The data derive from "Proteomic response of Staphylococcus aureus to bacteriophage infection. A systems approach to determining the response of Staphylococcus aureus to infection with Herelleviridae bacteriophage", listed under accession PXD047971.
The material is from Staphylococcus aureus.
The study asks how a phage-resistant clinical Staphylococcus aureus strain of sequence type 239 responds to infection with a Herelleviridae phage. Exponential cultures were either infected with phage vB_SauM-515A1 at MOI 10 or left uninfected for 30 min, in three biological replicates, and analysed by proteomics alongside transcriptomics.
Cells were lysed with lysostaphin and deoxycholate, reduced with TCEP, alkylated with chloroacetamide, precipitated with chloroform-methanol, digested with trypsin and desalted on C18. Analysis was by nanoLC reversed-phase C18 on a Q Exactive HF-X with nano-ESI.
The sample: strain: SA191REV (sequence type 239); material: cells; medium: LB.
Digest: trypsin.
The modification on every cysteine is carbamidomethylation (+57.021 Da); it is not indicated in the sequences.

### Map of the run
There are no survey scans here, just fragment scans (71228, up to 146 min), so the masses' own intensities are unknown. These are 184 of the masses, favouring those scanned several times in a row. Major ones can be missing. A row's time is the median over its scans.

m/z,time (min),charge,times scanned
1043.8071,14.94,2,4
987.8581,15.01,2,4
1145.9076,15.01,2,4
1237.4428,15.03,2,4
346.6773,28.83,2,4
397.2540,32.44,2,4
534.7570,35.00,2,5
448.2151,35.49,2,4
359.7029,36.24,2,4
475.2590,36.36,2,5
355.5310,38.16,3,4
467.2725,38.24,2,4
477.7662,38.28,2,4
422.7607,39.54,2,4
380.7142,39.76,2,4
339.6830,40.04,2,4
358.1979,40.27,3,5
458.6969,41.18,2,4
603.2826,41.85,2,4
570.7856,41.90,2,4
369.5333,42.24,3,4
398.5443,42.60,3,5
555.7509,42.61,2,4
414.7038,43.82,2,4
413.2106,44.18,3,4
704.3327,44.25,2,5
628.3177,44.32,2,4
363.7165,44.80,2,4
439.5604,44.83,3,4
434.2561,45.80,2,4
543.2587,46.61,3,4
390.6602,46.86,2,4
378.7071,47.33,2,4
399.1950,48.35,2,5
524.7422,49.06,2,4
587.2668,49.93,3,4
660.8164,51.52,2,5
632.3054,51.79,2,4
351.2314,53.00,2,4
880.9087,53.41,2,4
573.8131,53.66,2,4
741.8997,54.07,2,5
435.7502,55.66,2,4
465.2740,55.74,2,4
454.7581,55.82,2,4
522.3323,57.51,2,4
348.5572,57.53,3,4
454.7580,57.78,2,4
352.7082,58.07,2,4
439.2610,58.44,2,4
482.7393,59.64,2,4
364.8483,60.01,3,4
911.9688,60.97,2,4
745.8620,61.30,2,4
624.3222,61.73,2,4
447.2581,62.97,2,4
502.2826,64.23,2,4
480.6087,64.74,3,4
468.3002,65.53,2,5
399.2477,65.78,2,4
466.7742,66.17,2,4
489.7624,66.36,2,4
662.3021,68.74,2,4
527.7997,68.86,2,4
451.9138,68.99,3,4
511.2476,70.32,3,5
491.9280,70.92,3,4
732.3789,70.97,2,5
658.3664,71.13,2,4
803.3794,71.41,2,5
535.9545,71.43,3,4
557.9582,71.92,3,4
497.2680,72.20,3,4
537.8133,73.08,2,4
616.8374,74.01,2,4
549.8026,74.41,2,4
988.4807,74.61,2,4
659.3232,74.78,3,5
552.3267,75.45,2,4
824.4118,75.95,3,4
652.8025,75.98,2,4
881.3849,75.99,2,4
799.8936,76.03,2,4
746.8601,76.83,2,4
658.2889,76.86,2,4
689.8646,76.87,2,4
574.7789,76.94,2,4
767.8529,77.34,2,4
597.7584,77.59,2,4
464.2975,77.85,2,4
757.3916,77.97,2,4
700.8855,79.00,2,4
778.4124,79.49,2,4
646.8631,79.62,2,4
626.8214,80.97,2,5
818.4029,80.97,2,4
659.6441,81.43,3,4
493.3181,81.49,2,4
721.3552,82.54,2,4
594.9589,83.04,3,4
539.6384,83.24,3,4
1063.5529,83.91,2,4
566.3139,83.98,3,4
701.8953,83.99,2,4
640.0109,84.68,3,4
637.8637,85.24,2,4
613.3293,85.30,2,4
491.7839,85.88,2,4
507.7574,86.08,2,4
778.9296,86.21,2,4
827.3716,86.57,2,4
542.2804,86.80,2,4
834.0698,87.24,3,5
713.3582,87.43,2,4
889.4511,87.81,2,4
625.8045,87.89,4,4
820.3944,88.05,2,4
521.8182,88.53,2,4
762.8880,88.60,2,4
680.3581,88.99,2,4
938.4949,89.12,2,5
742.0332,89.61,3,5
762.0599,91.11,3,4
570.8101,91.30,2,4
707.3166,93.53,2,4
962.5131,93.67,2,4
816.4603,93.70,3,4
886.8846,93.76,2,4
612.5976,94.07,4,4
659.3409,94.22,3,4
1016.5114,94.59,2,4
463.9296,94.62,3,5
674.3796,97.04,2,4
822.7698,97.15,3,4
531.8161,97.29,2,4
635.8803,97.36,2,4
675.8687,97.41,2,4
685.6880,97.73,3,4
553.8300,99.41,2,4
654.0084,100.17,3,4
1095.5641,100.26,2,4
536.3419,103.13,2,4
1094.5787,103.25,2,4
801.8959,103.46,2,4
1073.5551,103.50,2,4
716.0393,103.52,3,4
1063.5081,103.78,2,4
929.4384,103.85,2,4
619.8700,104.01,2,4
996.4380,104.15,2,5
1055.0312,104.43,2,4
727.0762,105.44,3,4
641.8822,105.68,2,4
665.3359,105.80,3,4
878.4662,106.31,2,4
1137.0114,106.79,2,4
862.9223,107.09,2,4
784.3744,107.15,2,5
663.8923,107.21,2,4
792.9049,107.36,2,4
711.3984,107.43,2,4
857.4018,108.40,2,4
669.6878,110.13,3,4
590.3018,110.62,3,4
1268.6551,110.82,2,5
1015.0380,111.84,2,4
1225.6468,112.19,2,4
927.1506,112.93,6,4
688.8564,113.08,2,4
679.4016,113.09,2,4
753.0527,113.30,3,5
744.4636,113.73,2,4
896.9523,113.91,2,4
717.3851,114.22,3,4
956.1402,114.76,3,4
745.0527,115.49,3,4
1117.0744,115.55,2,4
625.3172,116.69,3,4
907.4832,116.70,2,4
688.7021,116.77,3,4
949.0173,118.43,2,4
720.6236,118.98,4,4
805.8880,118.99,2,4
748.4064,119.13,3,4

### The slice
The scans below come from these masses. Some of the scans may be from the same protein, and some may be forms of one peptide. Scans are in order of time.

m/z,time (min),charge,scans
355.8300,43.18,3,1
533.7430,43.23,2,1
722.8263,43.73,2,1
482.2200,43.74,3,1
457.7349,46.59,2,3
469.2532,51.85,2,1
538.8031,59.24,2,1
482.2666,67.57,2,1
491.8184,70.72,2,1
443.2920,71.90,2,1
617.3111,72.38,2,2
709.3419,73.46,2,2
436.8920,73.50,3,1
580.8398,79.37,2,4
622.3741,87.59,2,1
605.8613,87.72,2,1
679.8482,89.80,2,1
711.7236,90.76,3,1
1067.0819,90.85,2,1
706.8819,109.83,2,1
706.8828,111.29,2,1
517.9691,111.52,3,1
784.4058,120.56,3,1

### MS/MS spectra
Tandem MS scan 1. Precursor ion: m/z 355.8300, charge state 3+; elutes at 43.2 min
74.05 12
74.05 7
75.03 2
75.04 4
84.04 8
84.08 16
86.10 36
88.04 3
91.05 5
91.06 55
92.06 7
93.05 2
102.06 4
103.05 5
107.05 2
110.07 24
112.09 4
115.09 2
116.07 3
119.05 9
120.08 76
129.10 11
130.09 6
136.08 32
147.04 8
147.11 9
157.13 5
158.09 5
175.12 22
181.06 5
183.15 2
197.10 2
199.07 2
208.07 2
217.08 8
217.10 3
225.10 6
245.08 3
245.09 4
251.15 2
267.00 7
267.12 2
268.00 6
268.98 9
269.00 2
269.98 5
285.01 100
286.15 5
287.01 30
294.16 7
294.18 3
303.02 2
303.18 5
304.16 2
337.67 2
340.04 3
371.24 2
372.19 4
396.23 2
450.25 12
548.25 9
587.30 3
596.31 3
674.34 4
Likeliest peptide: FDESHFQR
P(correct): 99%
Close rivals: none
Annotation: 120.08 is F immonium, 110.07 is H immonium, 175.12 is y1+, 450.25 is y3+, 84.04 is E-H2O immonium, 294.16 is y4++, 303.18 is y2+, 158.09 is y1-NH3+, 286.15 is y2-NH3+, 102.06 is E immonium, 112.09 is R-NH3 immonium, 674.34 is y5+, 245.09 is b2-H2O+, 587.30 is y4+, 88.04 is D immonium, 337.67 is y5++

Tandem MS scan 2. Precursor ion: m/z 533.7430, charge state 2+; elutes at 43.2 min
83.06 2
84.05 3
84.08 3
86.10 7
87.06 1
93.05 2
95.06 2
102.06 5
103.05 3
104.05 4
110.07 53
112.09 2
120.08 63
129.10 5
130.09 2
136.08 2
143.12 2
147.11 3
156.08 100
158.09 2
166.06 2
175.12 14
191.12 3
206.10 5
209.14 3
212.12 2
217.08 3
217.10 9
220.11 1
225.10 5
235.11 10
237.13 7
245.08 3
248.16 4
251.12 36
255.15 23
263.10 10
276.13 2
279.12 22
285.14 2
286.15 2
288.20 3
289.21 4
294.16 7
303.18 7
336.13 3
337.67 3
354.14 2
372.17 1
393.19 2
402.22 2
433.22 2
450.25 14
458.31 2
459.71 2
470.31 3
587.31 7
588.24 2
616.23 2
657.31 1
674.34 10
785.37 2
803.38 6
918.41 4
Likeliest peptide: FDESHFQR selected as M+1
P(correct): 99%
Close rivals: none
Annotation: 120.08 is F immonium, 110.07 is H immonium, 175.12 is y1+, 450.25 is y3+, 235.11 is a2+, 263.10 is b2+, 674.34 is y5+, 294.16 is y4++, 587.31 is y4+, 303.18 is y2+, 803.38 is y6+, 225.10 is internal SH, 102.06 is E immonium, 918.41 is y7+, 337.67 is y5++, 217.08 is internal ES, 336.13 is internal ESH-H2O, 84.05 is E-H2O immonium, 245.08 is internal DE, 393.19 is y6-H2O++, 112.09 is R-NH3 immonium, 459.71 is y7++, 285.14 is internal HF, 276.13 is internal FQ, 433.22 is y3-NH3+, 158.09 is y1-NH3+, 286.15 is y2-NH3+, 785.37 is y6-H2O+, 354.14 is internal ESH, 588.24 is a5+, 616.23 is b5+, 372.17 is internal SHF, 657.31 is y5-NH3+

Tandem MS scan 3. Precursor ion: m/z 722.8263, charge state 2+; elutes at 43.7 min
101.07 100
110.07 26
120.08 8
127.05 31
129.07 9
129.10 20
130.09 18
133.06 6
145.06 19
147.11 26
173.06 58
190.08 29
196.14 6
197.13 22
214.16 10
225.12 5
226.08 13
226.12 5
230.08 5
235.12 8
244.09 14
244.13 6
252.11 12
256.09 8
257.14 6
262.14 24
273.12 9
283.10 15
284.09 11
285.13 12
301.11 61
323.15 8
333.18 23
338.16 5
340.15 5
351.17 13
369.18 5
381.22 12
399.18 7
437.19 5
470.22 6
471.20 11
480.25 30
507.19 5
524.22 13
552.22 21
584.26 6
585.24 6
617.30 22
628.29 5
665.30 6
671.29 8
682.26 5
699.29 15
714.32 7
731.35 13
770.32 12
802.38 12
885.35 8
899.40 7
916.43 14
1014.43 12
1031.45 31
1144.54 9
Likeliest peptide: GDQIDNANHFADK
P(correct): 99%
Close rivals: none
Annotation: 101.07 is Q immonium, 301.11 is b3+, 173.06 is b2+, 1031.45 is y9+, 480.25 is y4+, 147.11 is y1+, 110.07 is H immonium, 262.14 is y2+, 333.18 is y3+, 617.30 is y5+, 129.10 is y1-H2O+, 145.06 is a2+, 130.09 is y1-NH3+, 283.10 is b3-H2O+, 244.09 is internal DQ, 916.43 is y8+, 731.35 is y6+, 285.13 is internal HF, 1014.43 is y9-NH3+, 802.38 is y7+, 252.11 is internal NH, 471.20 is internal HFAD, 284.09 is b3-NH3+, 273.12 is a3+, 1144.54 is y10+, 120.08 is F immonium, 323.15 is internal ANH, 399.18 is internal NHF, 899.40 is y8-NH3+, 257.14 is internal HF-CO, 470.22 is internal ANHF, 244.13 is y2-H2O+, 437.19 is internal NANH, 628.29 is y11-NH3++, 230.08 is internal DN

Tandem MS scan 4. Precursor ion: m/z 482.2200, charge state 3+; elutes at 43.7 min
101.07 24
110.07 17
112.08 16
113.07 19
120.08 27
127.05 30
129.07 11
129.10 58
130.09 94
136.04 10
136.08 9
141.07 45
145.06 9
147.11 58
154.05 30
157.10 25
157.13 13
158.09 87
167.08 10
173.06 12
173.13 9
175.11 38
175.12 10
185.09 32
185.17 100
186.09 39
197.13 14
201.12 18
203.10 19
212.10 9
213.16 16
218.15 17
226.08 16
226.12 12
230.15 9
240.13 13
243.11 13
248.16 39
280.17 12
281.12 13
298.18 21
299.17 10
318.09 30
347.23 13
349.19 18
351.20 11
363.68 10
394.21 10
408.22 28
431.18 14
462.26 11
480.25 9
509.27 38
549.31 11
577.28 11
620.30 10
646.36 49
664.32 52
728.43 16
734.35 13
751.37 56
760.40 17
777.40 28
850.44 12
Same neutral mass as scan 3, in a different charge state and at about the same time. Recurring here: that scan's b2+, y1+ and y4+.
Likeliest peptide: GDQIDNANHFADK
P(correct): 90%
Close rivals: none
Annotation: 130.09 is y1-NH3+, 129.10 is y1-H2O+, 147.11 is y1+, 120.08 is F immonium, 101.07 is Q immonium, 110.07 is H immonium, 173.06 is b2+, 145.06 is a2+, 480.25 is y4+
Probably mixed in: NALSDDVTK (2+), giving 186.09 is b2+, 248.16 is y2+, 299.17 is b3+, 347.23 is y3+, 462.26 is y4+, 577.28 is y5+, 664.32 is y6+, 777.40 is y7+

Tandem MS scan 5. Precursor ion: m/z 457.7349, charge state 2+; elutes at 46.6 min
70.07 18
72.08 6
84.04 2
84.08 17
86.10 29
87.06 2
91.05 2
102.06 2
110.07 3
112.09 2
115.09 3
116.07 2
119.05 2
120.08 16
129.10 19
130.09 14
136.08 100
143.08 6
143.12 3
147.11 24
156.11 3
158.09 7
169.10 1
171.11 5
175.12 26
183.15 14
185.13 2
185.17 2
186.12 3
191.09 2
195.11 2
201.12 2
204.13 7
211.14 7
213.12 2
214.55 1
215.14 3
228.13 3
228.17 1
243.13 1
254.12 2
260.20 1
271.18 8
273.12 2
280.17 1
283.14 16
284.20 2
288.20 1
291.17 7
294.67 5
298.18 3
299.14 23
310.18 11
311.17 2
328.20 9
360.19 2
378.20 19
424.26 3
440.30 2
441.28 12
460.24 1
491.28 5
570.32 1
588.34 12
Likeliest peptide: YYPISSGK
P(correct): 99%
Close rivals: none
Annotation: 136.08 is Y immonium, 86.10 is L/I immonium, 147.11 is y1+, 299.14 is a2+, 378.20 is y4+, 129.10 is y1-H2O+, 70.07 is P immonium, 84.08 is K-NH3 immonium, 183.15 is internal PI-CO, 130.09 is y1-NH3+, 588.34 is y6+, 291.17 is y3+, 204.13 is y2+, 211.14 is internal PI, 491.28 is y5+, 294.67 is y6++, 298.18 is internal PIS, 186.12 is y2-H2O+, 201.12 is internal IS, 360.19 is y4-H2O+, 570.32 is y6-H2O+, 280.17 is internal PIS-H2O

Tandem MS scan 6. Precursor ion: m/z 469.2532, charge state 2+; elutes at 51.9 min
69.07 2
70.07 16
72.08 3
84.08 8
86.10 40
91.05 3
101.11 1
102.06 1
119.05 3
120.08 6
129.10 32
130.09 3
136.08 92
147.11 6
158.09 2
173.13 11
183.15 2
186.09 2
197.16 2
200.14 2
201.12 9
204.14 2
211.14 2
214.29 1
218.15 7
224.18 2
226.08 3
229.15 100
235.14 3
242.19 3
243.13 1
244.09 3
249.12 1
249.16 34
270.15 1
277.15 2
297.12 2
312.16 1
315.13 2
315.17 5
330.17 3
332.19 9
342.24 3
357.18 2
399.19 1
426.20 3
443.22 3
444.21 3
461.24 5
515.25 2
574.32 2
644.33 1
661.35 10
Likeliest peptide: YISLENAK
P(correct): 99%
Close rivals: none
Annotation: 136.08 is Y immonium, 86.10 is L/I immonium, 249.16 is a2+, 129.10 is y1-H2O+, 661.35 is y6+, 201.12 is y2-NH3+, 332.19 is y3+, 84.08 is K-NH3 immonium, 218.15 is y2+, 147.11 is y1+, 461.24 is y4+, 315.17 is y3-NH3+, 443.22 is y4-H2O+, 330.17 is internal SLE, 444.21 is y4-NH3+, 244.09 is internal EN, 226.08 is internal EN-H2O, 130.09 is y1-NH3+, 574.32 is y5+, 277.15 is b2+, 158.09 is internal NA-CO, 200.14 is y2-H2O+, 357.18 is internal LEN, 186.09 is internal NA, 315.13 is internal ENA, 297.12 is internal ENA-H2O, 102.06 is E immonium, 101.11 is K immonium, 243.13 is internal LE, 312.16 is internal SLE-H2O, 644.33 is y6-NH3+

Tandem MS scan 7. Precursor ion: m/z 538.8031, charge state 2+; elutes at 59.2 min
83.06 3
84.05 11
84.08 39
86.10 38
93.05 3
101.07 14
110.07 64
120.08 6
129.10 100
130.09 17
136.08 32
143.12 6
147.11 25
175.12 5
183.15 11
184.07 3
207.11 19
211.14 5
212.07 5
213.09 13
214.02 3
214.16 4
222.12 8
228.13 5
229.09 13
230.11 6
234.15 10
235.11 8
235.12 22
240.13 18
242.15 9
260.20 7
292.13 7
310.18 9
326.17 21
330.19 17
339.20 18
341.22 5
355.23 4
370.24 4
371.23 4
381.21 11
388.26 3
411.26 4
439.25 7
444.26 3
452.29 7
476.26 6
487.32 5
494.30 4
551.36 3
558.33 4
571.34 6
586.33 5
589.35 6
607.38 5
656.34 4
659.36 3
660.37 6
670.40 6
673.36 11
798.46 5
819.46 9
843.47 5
Likeliest peptide: EKPDLLFSK
P(correct): 99%
Close rivals: none
Annotation: 129.10 is y1-H2O+, 84.08 is K-NH3 immonium, 86.10 is L/I immonium, 147.11 is y1+, 240.13 is b2-H2O+, 130.09 is y1-NH3+, 84.05 is E-H2O immonium, 381.21 is y3+, 234.15 is y2+, 819.46 is y7+, 120.08 is F immonium, 843.47 is b7+, 607.38 is y5+, 494.30 is y4+
Probably mixed in: HPLQIVQIK (2+), giving 235.12 is b2+, 260.20 is y2+, 388.26 is y3+, 476.26 is b4+, 487.32 is y4+, 589.35 is b5+

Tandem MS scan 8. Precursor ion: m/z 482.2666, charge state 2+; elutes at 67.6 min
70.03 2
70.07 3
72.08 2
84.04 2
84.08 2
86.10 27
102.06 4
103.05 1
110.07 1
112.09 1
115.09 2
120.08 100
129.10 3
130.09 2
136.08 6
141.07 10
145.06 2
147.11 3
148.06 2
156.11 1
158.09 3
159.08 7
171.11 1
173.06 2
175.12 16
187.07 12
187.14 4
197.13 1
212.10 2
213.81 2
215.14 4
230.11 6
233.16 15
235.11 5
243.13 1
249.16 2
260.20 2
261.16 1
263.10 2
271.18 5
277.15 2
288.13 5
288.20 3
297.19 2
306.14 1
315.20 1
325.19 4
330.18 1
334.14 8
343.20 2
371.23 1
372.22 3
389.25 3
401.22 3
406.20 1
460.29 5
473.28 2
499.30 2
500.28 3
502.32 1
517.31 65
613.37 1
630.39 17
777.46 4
Likeliest peptide: ADFIGATIR
P(correct): 99%
Close rivals: none
Annotation: 120.08 is F immonium, 517.31 is y5+, 86.10 is L/I immonium, 630.39 is y6+, 175.12 is y1+, 233.16 is internal FI-CO, 187.07 is b2+, 334.14 is b3+, 159.08 is a2+, 230.11 is internal GAT, 235.11 is internal DF-CO, 271.18 is y2-NH3+, 460.29 is y4+, 777.46 is y7+, 215.14 is internal TI, 187.14 is internal TI-CO, 372.22 is y3-NH3+, 158.09 is y1-NH3+, 389.25 is y3+, 288.20 is y2+, 500.28 is y5-NH3+, 212.10 is internal GAT-H2O, 263.10 is internal DF, 499.30 is y5-H2O+, 343.20 is internal IGAT, 261.16 is internal FI, 171.11 is internal IG, 306.14 is a3+, 112.09 is R-NH3 immonium, 613.37 is y6-NH3+, 197.13 is internal TI-H2O

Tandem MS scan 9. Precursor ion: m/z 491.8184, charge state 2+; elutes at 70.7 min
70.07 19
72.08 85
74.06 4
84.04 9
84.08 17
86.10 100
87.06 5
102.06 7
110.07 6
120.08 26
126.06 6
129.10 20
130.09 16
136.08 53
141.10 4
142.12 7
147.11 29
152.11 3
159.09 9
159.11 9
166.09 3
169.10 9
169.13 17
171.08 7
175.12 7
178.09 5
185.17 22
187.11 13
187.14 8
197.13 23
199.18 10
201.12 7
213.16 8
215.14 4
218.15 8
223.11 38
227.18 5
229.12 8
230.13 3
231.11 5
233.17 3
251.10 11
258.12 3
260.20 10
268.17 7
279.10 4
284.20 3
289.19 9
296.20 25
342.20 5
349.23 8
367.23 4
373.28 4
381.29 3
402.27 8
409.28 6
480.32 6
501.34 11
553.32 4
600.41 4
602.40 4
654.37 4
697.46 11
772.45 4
Likeliest peptide: VSVPVVIAAK
P(correct): 99%
Close rivals: none
Annotation: 86.10 is L/I immonium, 72.08 is V immonium, 147.11 is y1+, 296.20 is internal VPV, 197.13 is internal VP, 185.17 is internal VI-CO, 129.10 is y1-H2O+, 70.07 is P immonium, 169.13 is internal VP-CO, 84.08 is K-NH3 immonium, 130.09 is y1-NH3+, 187.11 is b2+, 697.46 is y7+, 501.34 is y5+, 169.10 is b2-H2O+, 159.11 is a2+, 289.19 is y3+, 218.15 is y2+, 213.16 is internal VI, 402.27 is y4+, 349.23 is y7++, 201.12 is y2-NH3+, 268.17 is b3-H2O+, 409.28 is internal PVVI, 480.32 is internal PVVIA, 600.41 is y6+, 284.20 is internal VIA

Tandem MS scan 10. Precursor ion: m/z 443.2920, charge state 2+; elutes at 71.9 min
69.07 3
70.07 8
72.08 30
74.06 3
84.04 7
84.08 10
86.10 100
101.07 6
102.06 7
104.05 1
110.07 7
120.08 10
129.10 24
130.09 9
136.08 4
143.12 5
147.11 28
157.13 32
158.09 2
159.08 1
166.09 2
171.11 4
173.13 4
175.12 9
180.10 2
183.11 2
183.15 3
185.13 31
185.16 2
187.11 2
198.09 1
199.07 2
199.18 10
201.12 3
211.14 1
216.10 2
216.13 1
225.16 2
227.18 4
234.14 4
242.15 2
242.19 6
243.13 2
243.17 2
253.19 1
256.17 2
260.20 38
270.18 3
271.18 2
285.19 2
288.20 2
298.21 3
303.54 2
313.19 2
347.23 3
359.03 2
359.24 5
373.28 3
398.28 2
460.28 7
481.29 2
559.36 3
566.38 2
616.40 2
Likeliest peptide: IGVGVILSK
P(correct): 99%
Close rivals: none
Annotation: 86.10 is L/I immonium, 72.08 is V immonium, 147.11 is y1+, 129.10 is y1-H2O+, 84.08 is K-NH3 immonium, 130.09 is y1-NH3+, 242.19 is a3+, 143.12 is a2+, 234.14 is y2+, 171.11 is b2+, 347.23 is y3+, 270.18 is b3+, 256.17 is internal VGV, 616.40 is y6+, 216.13 is y2-H2O+
Probably mixed in: ALQSAGLEVTAIR (3+), giving 175.12 is y1+, 185.13 is b2+, 288.20 is y2+, 313.19 is b3+, 359.24 is y3+, 460.28 is y4+, 559.36 is y5+

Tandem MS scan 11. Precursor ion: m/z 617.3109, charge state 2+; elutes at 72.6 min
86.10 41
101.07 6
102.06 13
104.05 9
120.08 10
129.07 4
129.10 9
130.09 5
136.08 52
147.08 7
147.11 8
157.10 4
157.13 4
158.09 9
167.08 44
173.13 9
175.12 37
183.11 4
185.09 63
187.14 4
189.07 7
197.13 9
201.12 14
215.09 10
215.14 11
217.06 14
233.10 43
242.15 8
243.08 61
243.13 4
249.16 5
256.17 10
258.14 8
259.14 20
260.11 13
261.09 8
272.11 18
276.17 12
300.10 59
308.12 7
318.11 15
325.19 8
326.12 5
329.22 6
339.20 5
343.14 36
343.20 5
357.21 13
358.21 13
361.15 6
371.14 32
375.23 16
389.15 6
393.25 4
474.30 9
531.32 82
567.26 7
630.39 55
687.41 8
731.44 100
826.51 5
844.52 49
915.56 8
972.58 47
Likeliest peptide: SGYIQYEFVK
P(correct): 90%
Close rivals: none
Annotation: 136.08 is Y immonium, 86.10 is L/I immonium, 102.06 is E immonium, 120.08 is F immonium, 129.10 is y1-H2O+, 147.11 is y1+, 308.12 is b3+, 101.07 is Q immonium, 130.09 is y1-NH3+, 393.25 is y3+

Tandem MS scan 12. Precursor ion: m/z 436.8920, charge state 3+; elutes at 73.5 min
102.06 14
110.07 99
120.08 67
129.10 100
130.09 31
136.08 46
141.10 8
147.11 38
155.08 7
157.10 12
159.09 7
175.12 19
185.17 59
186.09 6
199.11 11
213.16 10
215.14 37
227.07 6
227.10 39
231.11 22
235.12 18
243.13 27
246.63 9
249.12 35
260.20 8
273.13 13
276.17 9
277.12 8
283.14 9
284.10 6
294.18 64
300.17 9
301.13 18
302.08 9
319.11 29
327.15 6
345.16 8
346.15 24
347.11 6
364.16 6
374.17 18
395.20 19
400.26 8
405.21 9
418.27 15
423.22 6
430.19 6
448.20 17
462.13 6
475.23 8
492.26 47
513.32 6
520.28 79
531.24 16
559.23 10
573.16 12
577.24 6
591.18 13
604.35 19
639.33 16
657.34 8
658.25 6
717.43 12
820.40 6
Likeliest peptide: VLEFYHPEFK
P(correct): 99%
Close rivals: none
Annotation: 129.10 is y1-H2O+, 110.07 is H immonium, 520.28 is y4+, 120.08 is F immonium, 294.18 is y2+, 185.17 is a2+, 136.08 is Y immonium, 227.10 is internal PE, 147.11 is y1+, 215.14 is internal LE-CO, 249.12 is internal EF-CO, 130.09 is y1-NH3+, 243.13 is internal LE, 346.15 is internal HPE-H2O, 395.20 is b6++, 374.17 is internal PEF, 235.12 is internal HP, 301.13 is internal YH, 448.20 is internal FYH, 639.33 is y5-H2O+, 102.06 is E immonium, 273.13 is internal YH-CO, 199.11 is internal PE-CO, 213.16 is b2+, 405.21 is y3-H2O+, 276.17 is y2-H2O+, 277.12 is internal EF, 475.23 is y7-H2O++, 657.34 is y5+, 423.22 is y3+, 364.16 is internal HPE, 577.24 is internal EFYH, 820.40 is y6+

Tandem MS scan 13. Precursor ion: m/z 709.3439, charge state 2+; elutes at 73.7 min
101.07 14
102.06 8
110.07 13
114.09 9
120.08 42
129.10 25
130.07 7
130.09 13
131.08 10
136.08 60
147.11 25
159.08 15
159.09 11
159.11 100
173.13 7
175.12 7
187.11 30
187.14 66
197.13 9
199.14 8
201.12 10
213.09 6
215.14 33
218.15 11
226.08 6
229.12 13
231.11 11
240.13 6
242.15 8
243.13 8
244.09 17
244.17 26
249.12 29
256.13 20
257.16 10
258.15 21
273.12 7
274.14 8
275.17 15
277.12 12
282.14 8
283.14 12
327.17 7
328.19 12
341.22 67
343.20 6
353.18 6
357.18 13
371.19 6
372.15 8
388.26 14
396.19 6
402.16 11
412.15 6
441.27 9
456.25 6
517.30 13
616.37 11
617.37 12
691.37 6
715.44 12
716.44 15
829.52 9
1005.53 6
Likeliest peptide: EFYFQNDAAIAK selected as M+1
P(correct): 25%
Close rivals: none
Annotation: 136.08 is Y immonium, 120.08 is F immonium, 249.12 is a2+, 147.11 is y1+, 129.10 is y1-H2O+, 101.07 is Q immonium, 130.09 is y1-NH3+, 277.12 is b2+, 218.15 is y2+, 201.12 is y2-NH3+, 102.06 is a1+, 372.15 is internal NDAA, 371.19 is internal DAAI

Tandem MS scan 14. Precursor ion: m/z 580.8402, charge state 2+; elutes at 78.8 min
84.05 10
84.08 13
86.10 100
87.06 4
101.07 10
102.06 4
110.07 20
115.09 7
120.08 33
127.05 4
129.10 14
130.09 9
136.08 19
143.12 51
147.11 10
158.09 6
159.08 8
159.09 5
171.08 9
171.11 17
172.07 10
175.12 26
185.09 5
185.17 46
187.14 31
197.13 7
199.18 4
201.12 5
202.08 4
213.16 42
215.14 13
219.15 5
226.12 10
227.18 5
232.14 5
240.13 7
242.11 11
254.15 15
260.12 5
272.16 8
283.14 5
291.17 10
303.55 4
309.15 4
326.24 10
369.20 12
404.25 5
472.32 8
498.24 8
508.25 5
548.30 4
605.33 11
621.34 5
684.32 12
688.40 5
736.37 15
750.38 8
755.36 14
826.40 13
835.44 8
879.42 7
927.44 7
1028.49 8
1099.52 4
Likeliest peptide: VLLVMGGSLGSK
P(correct): 99%
Close rivals: none
Annotation: 86.10 is L/I immonium, 185.17 is a2+, 213.16 is b2+, 736.37 is y8+, 129.10 is y1-H2O+, 84.08 is K-NH3 immonium, 605.33 is y7+, 147.11 is y1+, 291.17 is y3+, 326.24 is b3+, 130.09 is y1-NH3+, 835.44 is y9+, 404.25 is y4+, 548.30 is y6+, 202.08 is internal GGS
Probably mixed in: GITITSAATTAAWEGHR (3+), giving 171.11 is b2+, 175.12 is y1+, 272.16 is b3+, 369.20 is y3+, 498.24 is y4+, 684.32 is y5+, 755.36 is y6+, 826.40 is y7+, 927.44 is y8+, 1028.49 is y9+, 1099.52 is y10+

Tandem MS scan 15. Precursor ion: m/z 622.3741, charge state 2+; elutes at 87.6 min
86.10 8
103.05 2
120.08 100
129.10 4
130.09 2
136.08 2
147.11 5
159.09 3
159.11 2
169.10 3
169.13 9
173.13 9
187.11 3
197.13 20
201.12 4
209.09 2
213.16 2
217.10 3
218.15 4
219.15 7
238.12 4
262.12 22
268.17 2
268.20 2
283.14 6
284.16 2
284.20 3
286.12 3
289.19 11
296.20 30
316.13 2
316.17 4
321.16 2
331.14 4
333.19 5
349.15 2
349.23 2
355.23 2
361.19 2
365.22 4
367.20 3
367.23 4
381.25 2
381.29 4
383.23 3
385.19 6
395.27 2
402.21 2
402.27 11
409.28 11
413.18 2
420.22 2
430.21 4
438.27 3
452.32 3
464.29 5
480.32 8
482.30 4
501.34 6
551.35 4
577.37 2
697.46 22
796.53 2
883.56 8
Compared with scan 9, the neutral mass is about 261.11 Da heavier. Shared peaks include that scan's y1+, y2+, y3+, y4+, y5+, y7+ and y7++.
Likeliest peptide: GGFVSVPVVIAAK
P(correct): 99%
Close rivals: none
Annotation: 120.08 is F immonium, 296.20 is internal VPV, 262.12 is b3+, 697.46 is y7+, 197.13 is internal VP, 402.27 is y4+, 289.19 is y3+, 409.28 is internal PVVI, 169.13 is internal VP-CO, 480.32 is internal PVVIA, 86.10 is L/I immonium, 883.56 is y9+, 501.34 is y5+, 333.19 is a4+, 147.11 is y1+, 218.15 is y2+, 201.12 is y2-NH3+, 430.21 is b5-H2O+, 129.10 is y1-H2O+, 551.35 is internal PVVIAA, 383.23 is internal VSVP, 169.10 is internal VS-H2O, 284.20 is internal VIA, 187.11 is internal VS, 796.53 is y8+, 213.16 is internal VI, 395.27 is internal VPVV, 159.11 is internal VS-CO, 355.23 is internal VIAA, 130.09 is y1-NH3+, 284.16 is internal SVP, 349.23 is y7++, 361.19 is b4+

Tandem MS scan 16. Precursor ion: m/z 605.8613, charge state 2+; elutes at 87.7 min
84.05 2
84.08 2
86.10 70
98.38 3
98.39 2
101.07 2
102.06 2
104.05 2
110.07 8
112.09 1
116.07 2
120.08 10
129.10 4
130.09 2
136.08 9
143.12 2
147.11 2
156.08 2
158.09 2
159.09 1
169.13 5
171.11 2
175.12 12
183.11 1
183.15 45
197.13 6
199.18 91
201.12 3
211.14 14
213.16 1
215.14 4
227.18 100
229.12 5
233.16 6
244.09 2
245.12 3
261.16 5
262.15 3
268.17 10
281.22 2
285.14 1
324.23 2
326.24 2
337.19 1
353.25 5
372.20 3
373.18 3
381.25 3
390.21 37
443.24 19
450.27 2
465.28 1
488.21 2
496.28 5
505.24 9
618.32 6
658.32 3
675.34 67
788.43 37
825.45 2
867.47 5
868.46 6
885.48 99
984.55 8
Likeliest peptide: LLVPLGLDQSR
P(correct): 99%
Close rivals: none
Annotation: 227.18 is b2+, 885.48 is y8+, 199.18 is a2+, 86.10 is L/I immonium, 675.34 is y6+, 183.15 is internal PL-CO, 390.21 is y3+, 788.43 is y7+, 443.24 is y8++, 211.14 is internal PL, 175.12 is y1+, 268.17 is internal PLG, 505.24 is y4+, 984.55 is y9+, 868.46 is y8-NH3+, 618.32 is y5+, 197.13 is internal VP, 496.28 is internal PLGLD, 867.47 is y8-H2O+, 169.13 is internal VP-CO, 229.12 is internal LD, 658.32 is y6-NH3+, 262.15 is y2+, 381.25 is internal PLGL, 372.20 is y3-H2O+, 373.18 is y3-NH3+, 201.12 is internal LD-CO, 245.12 is y2-NH3+, 244.09 is internal DQ, 84.05 is Q-NH3 immonium, 326.24 is b3+, 488.21 is y4-NH3+, 158.09 is y1-NH3+, 101.07 is Q immonium, 171.11 is internal LG, 143.12 is internal LG-CO, 213.16 is internal LV, 112.09 is R-NH3 immonium

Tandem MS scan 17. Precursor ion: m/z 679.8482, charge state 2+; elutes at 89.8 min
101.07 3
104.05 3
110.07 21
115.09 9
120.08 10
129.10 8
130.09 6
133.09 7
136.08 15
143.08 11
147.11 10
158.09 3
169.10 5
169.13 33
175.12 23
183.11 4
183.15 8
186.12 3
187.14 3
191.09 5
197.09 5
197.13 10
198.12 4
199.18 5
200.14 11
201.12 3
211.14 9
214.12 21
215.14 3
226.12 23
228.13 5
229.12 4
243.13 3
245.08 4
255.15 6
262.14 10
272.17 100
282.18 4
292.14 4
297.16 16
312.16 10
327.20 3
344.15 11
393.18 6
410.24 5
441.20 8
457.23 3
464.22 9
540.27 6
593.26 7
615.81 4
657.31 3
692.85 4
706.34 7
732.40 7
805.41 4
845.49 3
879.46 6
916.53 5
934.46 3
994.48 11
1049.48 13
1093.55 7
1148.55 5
Likeliest peptide: IPVDEVIEAMDK
P(correct): 99%
Close rivals: none
Annotation: 1049.48 is y9+, 262.14 is y2+, 147.11 is y1+, 464.22 is y4+, 211.14 is b2+, 129.10 is y1-H2O+, 183.15 is a2+, 706.34 is y6+, 593.26 is y5+, 130.09 is y1-NH3+, 393.18 is y3+, 1148.55 is y10+, 805.41 is y7+, 934.46 is y8+, 104.05 is M immonium

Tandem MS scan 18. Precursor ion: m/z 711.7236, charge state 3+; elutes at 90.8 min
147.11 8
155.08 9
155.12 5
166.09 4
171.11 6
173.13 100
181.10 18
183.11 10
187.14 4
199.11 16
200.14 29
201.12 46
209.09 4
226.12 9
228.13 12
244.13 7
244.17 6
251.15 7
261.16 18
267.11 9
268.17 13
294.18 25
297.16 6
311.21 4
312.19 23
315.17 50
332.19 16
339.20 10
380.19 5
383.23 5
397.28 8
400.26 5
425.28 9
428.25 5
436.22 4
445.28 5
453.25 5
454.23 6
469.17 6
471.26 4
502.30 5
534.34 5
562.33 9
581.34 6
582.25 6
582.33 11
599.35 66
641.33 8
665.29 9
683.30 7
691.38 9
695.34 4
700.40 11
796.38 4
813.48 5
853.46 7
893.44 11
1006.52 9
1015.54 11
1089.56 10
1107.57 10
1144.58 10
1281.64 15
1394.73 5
Likeliest peptide: SLNIPTIIHESDLTPGLANK
P(correct): 99%
Close rivals: none
Annotation: 173.13 is a2+, 599.35 is y6+, 315.17 is b3+, 201.12 is b2+, 200.14 is internal LN-CO, 294.18 is internal IPT-H2O, 312.19 is internal IPT, 181.10 is internal PT-H2O, 261.16 is y2+, 332.19 is y3+, 199.11 is internal PT, 1281.64 is y12+, 268.17 is internal PGL, 228.13 is internal LN, 1015.54 is y10+, 700.40 is y7+, 582.33 is y6-NH3+, 1144.58 is y11+, 183.11 is b2-H2O+, 339.20 is internal PGLA, 691.38 is internal PTIIHE, 562.33 is internal PTIIH, 155.08 is internal PG, 425.28 is internal IPTI, 267.11 is internal HE, 641.33 is y12++, 147.11 is y1+, 853.46 is y16++, 244.13 is y2-NH3+, 251.15 is internal IH, 171.11 is internal GL, 469.17 is internal HESD, 297.16 is b3-H2O+, 813.48 is y8+, 453.25 is internal PGLAN, 502.30 is y5+, 400.26 is a4+, 380.19 is internal IHE, 1394.73 is y13+, 445.28 is y4+, 428.25 is b4+

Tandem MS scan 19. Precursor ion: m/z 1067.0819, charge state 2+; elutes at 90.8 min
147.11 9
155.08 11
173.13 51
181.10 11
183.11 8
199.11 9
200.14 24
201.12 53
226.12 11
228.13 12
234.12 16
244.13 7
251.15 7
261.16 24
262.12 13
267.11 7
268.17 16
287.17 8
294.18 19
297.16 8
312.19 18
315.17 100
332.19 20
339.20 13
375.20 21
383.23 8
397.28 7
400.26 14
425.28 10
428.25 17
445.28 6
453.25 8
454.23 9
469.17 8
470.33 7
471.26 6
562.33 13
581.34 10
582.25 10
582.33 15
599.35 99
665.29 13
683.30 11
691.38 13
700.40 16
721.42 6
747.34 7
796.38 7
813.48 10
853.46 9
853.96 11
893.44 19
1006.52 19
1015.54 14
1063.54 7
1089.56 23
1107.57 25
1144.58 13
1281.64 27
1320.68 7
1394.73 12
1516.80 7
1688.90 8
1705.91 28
Same neutral mass as scan 18, at another charge and at about the same time. Recurring here: scan 18's y6+, y7+, y8+, y10+, y11+, y12+, y13+ and y16++.
Likeliest peptide: SLNIPTIIHESDLTPGLANK
P(correct): 99%
Close rivals: none
Annotation: 315.17 is b3+, 599.35 is y6+, 201.12 is b2+, 173.13 is a2+, 1705.91 is y16+, 1281.64 is y12+, 261.16 is y2+, 200.14 is internal LN-CO, 332.19 is y3+, 294.18 is internal IPT-H2O, 312.19 is internal IPT, 428.25 is b4+, 700.40 is y7+, 268.17 is internal PGL, 582.33 is y6-NH3+, 400.26 is a4+, 1015.54 is y10+, 691.38 is internal PTIIHE, 562.33 is internal PTIIH, 1144.58 is y11+, 339.20 is internal PGLA, 1394.73 is y13+, 228.13 is internal LN, 853.96 is y16++ M+1, 181.10 is internal PT-H2O, 155.08 is internal PG, 813.48 is y8+, 425.28 is internal IPTI, 199.11 is internal PT, 853.46 is y16++, 147.11 is y1+, 297.16 is b3-H2O+, 1688.90 is b16+, 453.25 is internal PGLAN, 469.17 is internal HESD, 287.17 is a3+, 183.11 is b2-H2O+, 244.13 is y2-NH3+, 1516.80 is b14-H2O+, 267.11 is internal HE, 1320.68 is b12+, 251.15 is internal IH, 721.42 is b7-H2O+, 445.28 is y4+

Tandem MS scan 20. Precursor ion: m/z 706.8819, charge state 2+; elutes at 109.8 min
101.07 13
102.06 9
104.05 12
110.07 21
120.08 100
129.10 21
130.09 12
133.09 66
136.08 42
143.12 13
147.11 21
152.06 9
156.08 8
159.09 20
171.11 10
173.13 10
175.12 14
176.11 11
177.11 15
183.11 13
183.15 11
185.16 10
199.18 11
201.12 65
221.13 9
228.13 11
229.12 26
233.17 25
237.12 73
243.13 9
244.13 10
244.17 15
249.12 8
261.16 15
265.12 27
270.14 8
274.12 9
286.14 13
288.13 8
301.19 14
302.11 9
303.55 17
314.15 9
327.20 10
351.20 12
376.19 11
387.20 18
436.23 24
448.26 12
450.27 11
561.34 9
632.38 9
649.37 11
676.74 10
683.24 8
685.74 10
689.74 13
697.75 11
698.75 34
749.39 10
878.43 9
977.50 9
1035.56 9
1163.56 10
Likeliest peptide: TYLSWLAQVGFK
P(correct): 99%
Close rivals: none
Annotation: 120.08 is F immonium, 237.12 is a2+, 136.08 is Y immonium, 265.12 is b2+, 129.10 is y1-H2O+, 147.11 is y1+, 159.09 is W immonium, 387.20 is internal LSW, 101.07 is Q immonium, 130.09 is y1-NH3+, 351.20 is y3+, 649.37 is y6+, 450.27 is y4+, 1035.56 is y9+

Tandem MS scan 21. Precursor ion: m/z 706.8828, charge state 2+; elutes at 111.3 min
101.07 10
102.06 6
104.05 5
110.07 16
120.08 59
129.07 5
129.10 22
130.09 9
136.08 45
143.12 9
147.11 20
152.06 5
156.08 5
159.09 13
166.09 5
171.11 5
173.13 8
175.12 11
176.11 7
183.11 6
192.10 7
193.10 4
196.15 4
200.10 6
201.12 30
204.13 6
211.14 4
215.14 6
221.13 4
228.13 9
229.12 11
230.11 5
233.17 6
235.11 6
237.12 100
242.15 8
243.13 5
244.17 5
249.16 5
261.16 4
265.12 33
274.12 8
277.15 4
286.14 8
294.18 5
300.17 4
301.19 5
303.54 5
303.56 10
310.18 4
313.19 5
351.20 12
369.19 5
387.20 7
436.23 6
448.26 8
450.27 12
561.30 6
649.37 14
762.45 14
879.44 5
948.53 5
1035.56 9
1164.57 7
Same precursor as scan 20. Shared peaks include that scan's b2+, y1+, y3+, y4+, y6+ and y9+.
Likeliest peptide: TYLSWLAQVGFK
P(correct): 99%
Close rivals: none
Annotation: 237.12 is a2+, 120.08 is F immonium, 136.08 is Y immonium, 265.12 is b2+, 201.12 is internal LS, 129.10 is y1-H2O+, 147.11 is y1+, 649.37 is y6+, 762.45 is y7+, 159.09 is W immonium, 351.20 is y3+, 450.27 is y4+, 101.07 is Q immonium, 130.09 is y1-NH3+, 1035.56 is y9+, 228.13 is internal QV, 173.13 is internal LS-CO, 274.12 is internal SW, 387.20 is internal LSW, 200.10 is internal AQ, 561.30 is y5-NH3+, 183.11 is internal LS-H2O, 294.18 is y2+, 313.19 is internal LAQ, 948.53 is y8+, 369.19 is internal LSW-H2O, 277.15 is y2-NH3+, 300.17 is internal WL

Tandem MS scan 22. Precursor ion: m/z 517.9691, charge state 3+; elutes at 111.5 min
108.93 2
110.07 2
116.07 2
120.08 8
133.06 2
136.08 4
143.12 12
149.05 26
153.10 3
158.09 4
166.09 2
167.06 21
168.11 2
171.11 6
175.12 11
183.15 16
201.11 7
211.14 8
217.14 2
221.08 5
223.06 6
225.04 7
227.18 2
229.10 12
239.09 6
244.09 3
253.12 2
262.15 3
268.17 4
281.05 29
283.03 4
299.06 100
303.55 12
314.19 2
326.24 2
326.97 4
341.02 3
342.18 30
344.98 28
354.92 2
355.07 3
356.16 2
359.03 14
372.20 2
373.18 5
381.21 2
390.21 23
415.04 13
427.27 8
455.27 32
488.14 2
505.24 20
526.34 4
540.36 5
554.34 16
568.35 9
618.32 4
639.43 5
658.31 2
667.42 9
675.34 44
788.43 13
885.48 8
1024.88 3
Compared with scan 16, this peptide measures about 341.18 Da heavier. The peaks in common include that scan's y1+, y2+, y3+, y4+, y5+, y6+, y7+ and y8+. Moved by the same mass: scan 16's b2+ to 568.35 (b5+ here), b3+ to 667.42 (b6+ here).
Likeliest peptide: IPMLLVPLGLDQSR
P(correct): 99%
Close rivals: none
Annotation: 675.34 is y6+, 455.27 is b4+, 342.18 is b3+, 390.21 is y3+, 505.24 is y4+, 554.34 is internal PMLLV, 183.15 is a2+, 788.43 is y7+, 175.12 is y1+, 667.42 is b6+, 568.35 is b5+, 427.27 is a4+, 885.48 is y8+, 211.14 is b2+, 373.18 is y3-NH3+, 540.36 is a5+, 639.43 is a6+, 268.17 is internal PLG, 618.32 is y5+, 158.09 is y1-NH3+, 262.15 is y2+, 372.20 is y3-H2O+, 314.19 is a3+, 658.31 is y6-NH3+, 253.12 is y4++, 326.24 is internal LLV

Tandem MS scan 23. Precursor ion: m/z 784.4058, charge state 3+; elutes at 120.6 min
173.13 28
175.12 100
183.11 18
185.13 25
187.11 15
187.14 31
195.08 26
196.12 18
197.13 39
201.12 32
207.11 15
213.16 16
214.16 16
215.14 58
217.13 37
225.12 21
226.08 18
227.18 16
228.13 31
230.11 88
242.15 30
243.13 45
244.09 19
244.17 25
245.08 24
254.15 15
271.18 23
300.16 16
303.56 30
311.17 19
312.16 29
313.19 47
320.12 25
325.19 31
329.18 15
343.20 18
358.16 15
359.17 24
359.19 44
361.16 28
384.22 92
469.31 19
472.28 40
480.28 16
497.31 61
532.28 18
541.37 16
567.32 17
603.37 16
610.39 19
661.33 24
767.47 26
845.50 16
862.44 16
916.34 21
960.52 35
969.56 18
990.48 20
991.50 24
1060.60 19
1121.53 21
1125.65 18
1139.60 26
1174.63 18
Likeliest peptide: no peptide assigned

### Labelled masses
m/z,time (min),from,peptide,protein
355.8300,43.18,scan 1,FDESHFQR,Methyltransferase (A0A5S9EVF9)
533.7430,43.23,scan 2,FDESHFQR selected as M+1,Methyltransferase (A0A5S9EVF9)
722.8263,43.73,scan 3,GDQIDNANHFADK,murG
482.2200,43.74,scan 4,GDQIDNANHFADK,murG
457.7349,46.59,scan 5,YYPISSGK,murG
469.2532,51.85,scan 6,YISLENAK,murG
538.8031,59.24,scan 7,EKPDLLFSK,murG
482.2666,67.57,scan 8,ADFIGATIR,murG
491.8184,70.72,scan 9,VSVPVVIAAK,murG
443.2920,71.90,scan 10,IGVGVILSK,fdhD
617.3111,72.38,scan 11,SGYIQYEFVK,murG
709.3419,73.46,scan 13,EFYFQNDAAIAK selected as M+1 (only a guess),"fdhD, if the peptide is right"
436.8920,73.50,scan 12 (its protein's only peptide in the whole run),VLEFYHPEFK,SAV1615 (rests on one peptide)
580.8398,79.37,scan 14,VLLVMGGSLGSK,murG
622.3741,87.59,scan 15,GGFVSVPVVIAAK,murG
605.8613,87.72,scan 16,LLVPLGLDQSR,murG
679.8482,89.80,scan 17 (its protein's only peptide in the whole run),IPVDEVIEAMDK,sdaAA (rests on one peptide)
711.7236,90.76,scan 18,SLNIPTIIHESDLTPGLANK,murG
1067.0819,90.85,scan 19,SLNIPTIIHESDLTPGLANK,murG
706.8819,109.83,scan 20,TYLSWLAQVGFK,Methyltransferase (A0A5S9EVF9)
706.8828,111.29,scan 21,TYLSWLAQVGFK,Methyltransferase (A0A5S9EVF9)
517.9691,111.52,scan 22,IPMLLVPLGLDQSR,murG
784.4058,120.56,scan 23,no label,-

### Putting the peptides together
- Scans 1, 2, 20 and 21: 2 peptides of Methyltransferase (TMSFP482_15130, A0A5S9EVF9). These scans cover residues 188-195 and 201-212 of its 238 residues.
- Scans 3, 4, 5, 6, 7, 8, 9, 11, 14, 15, 16, 18, 19 and 22: 12 peptides of UDP-N-acetylglucosamine--N-acetylmuramyl-(pentapeptide) pyrophosphoryl-undecaprenol N-acetylglucosamine transferase (murG, P65481). These scans cover residues 55-62, 66-73, 92-133, 158-166, 189-200, 235-244 and 274-300 of its 356 residues.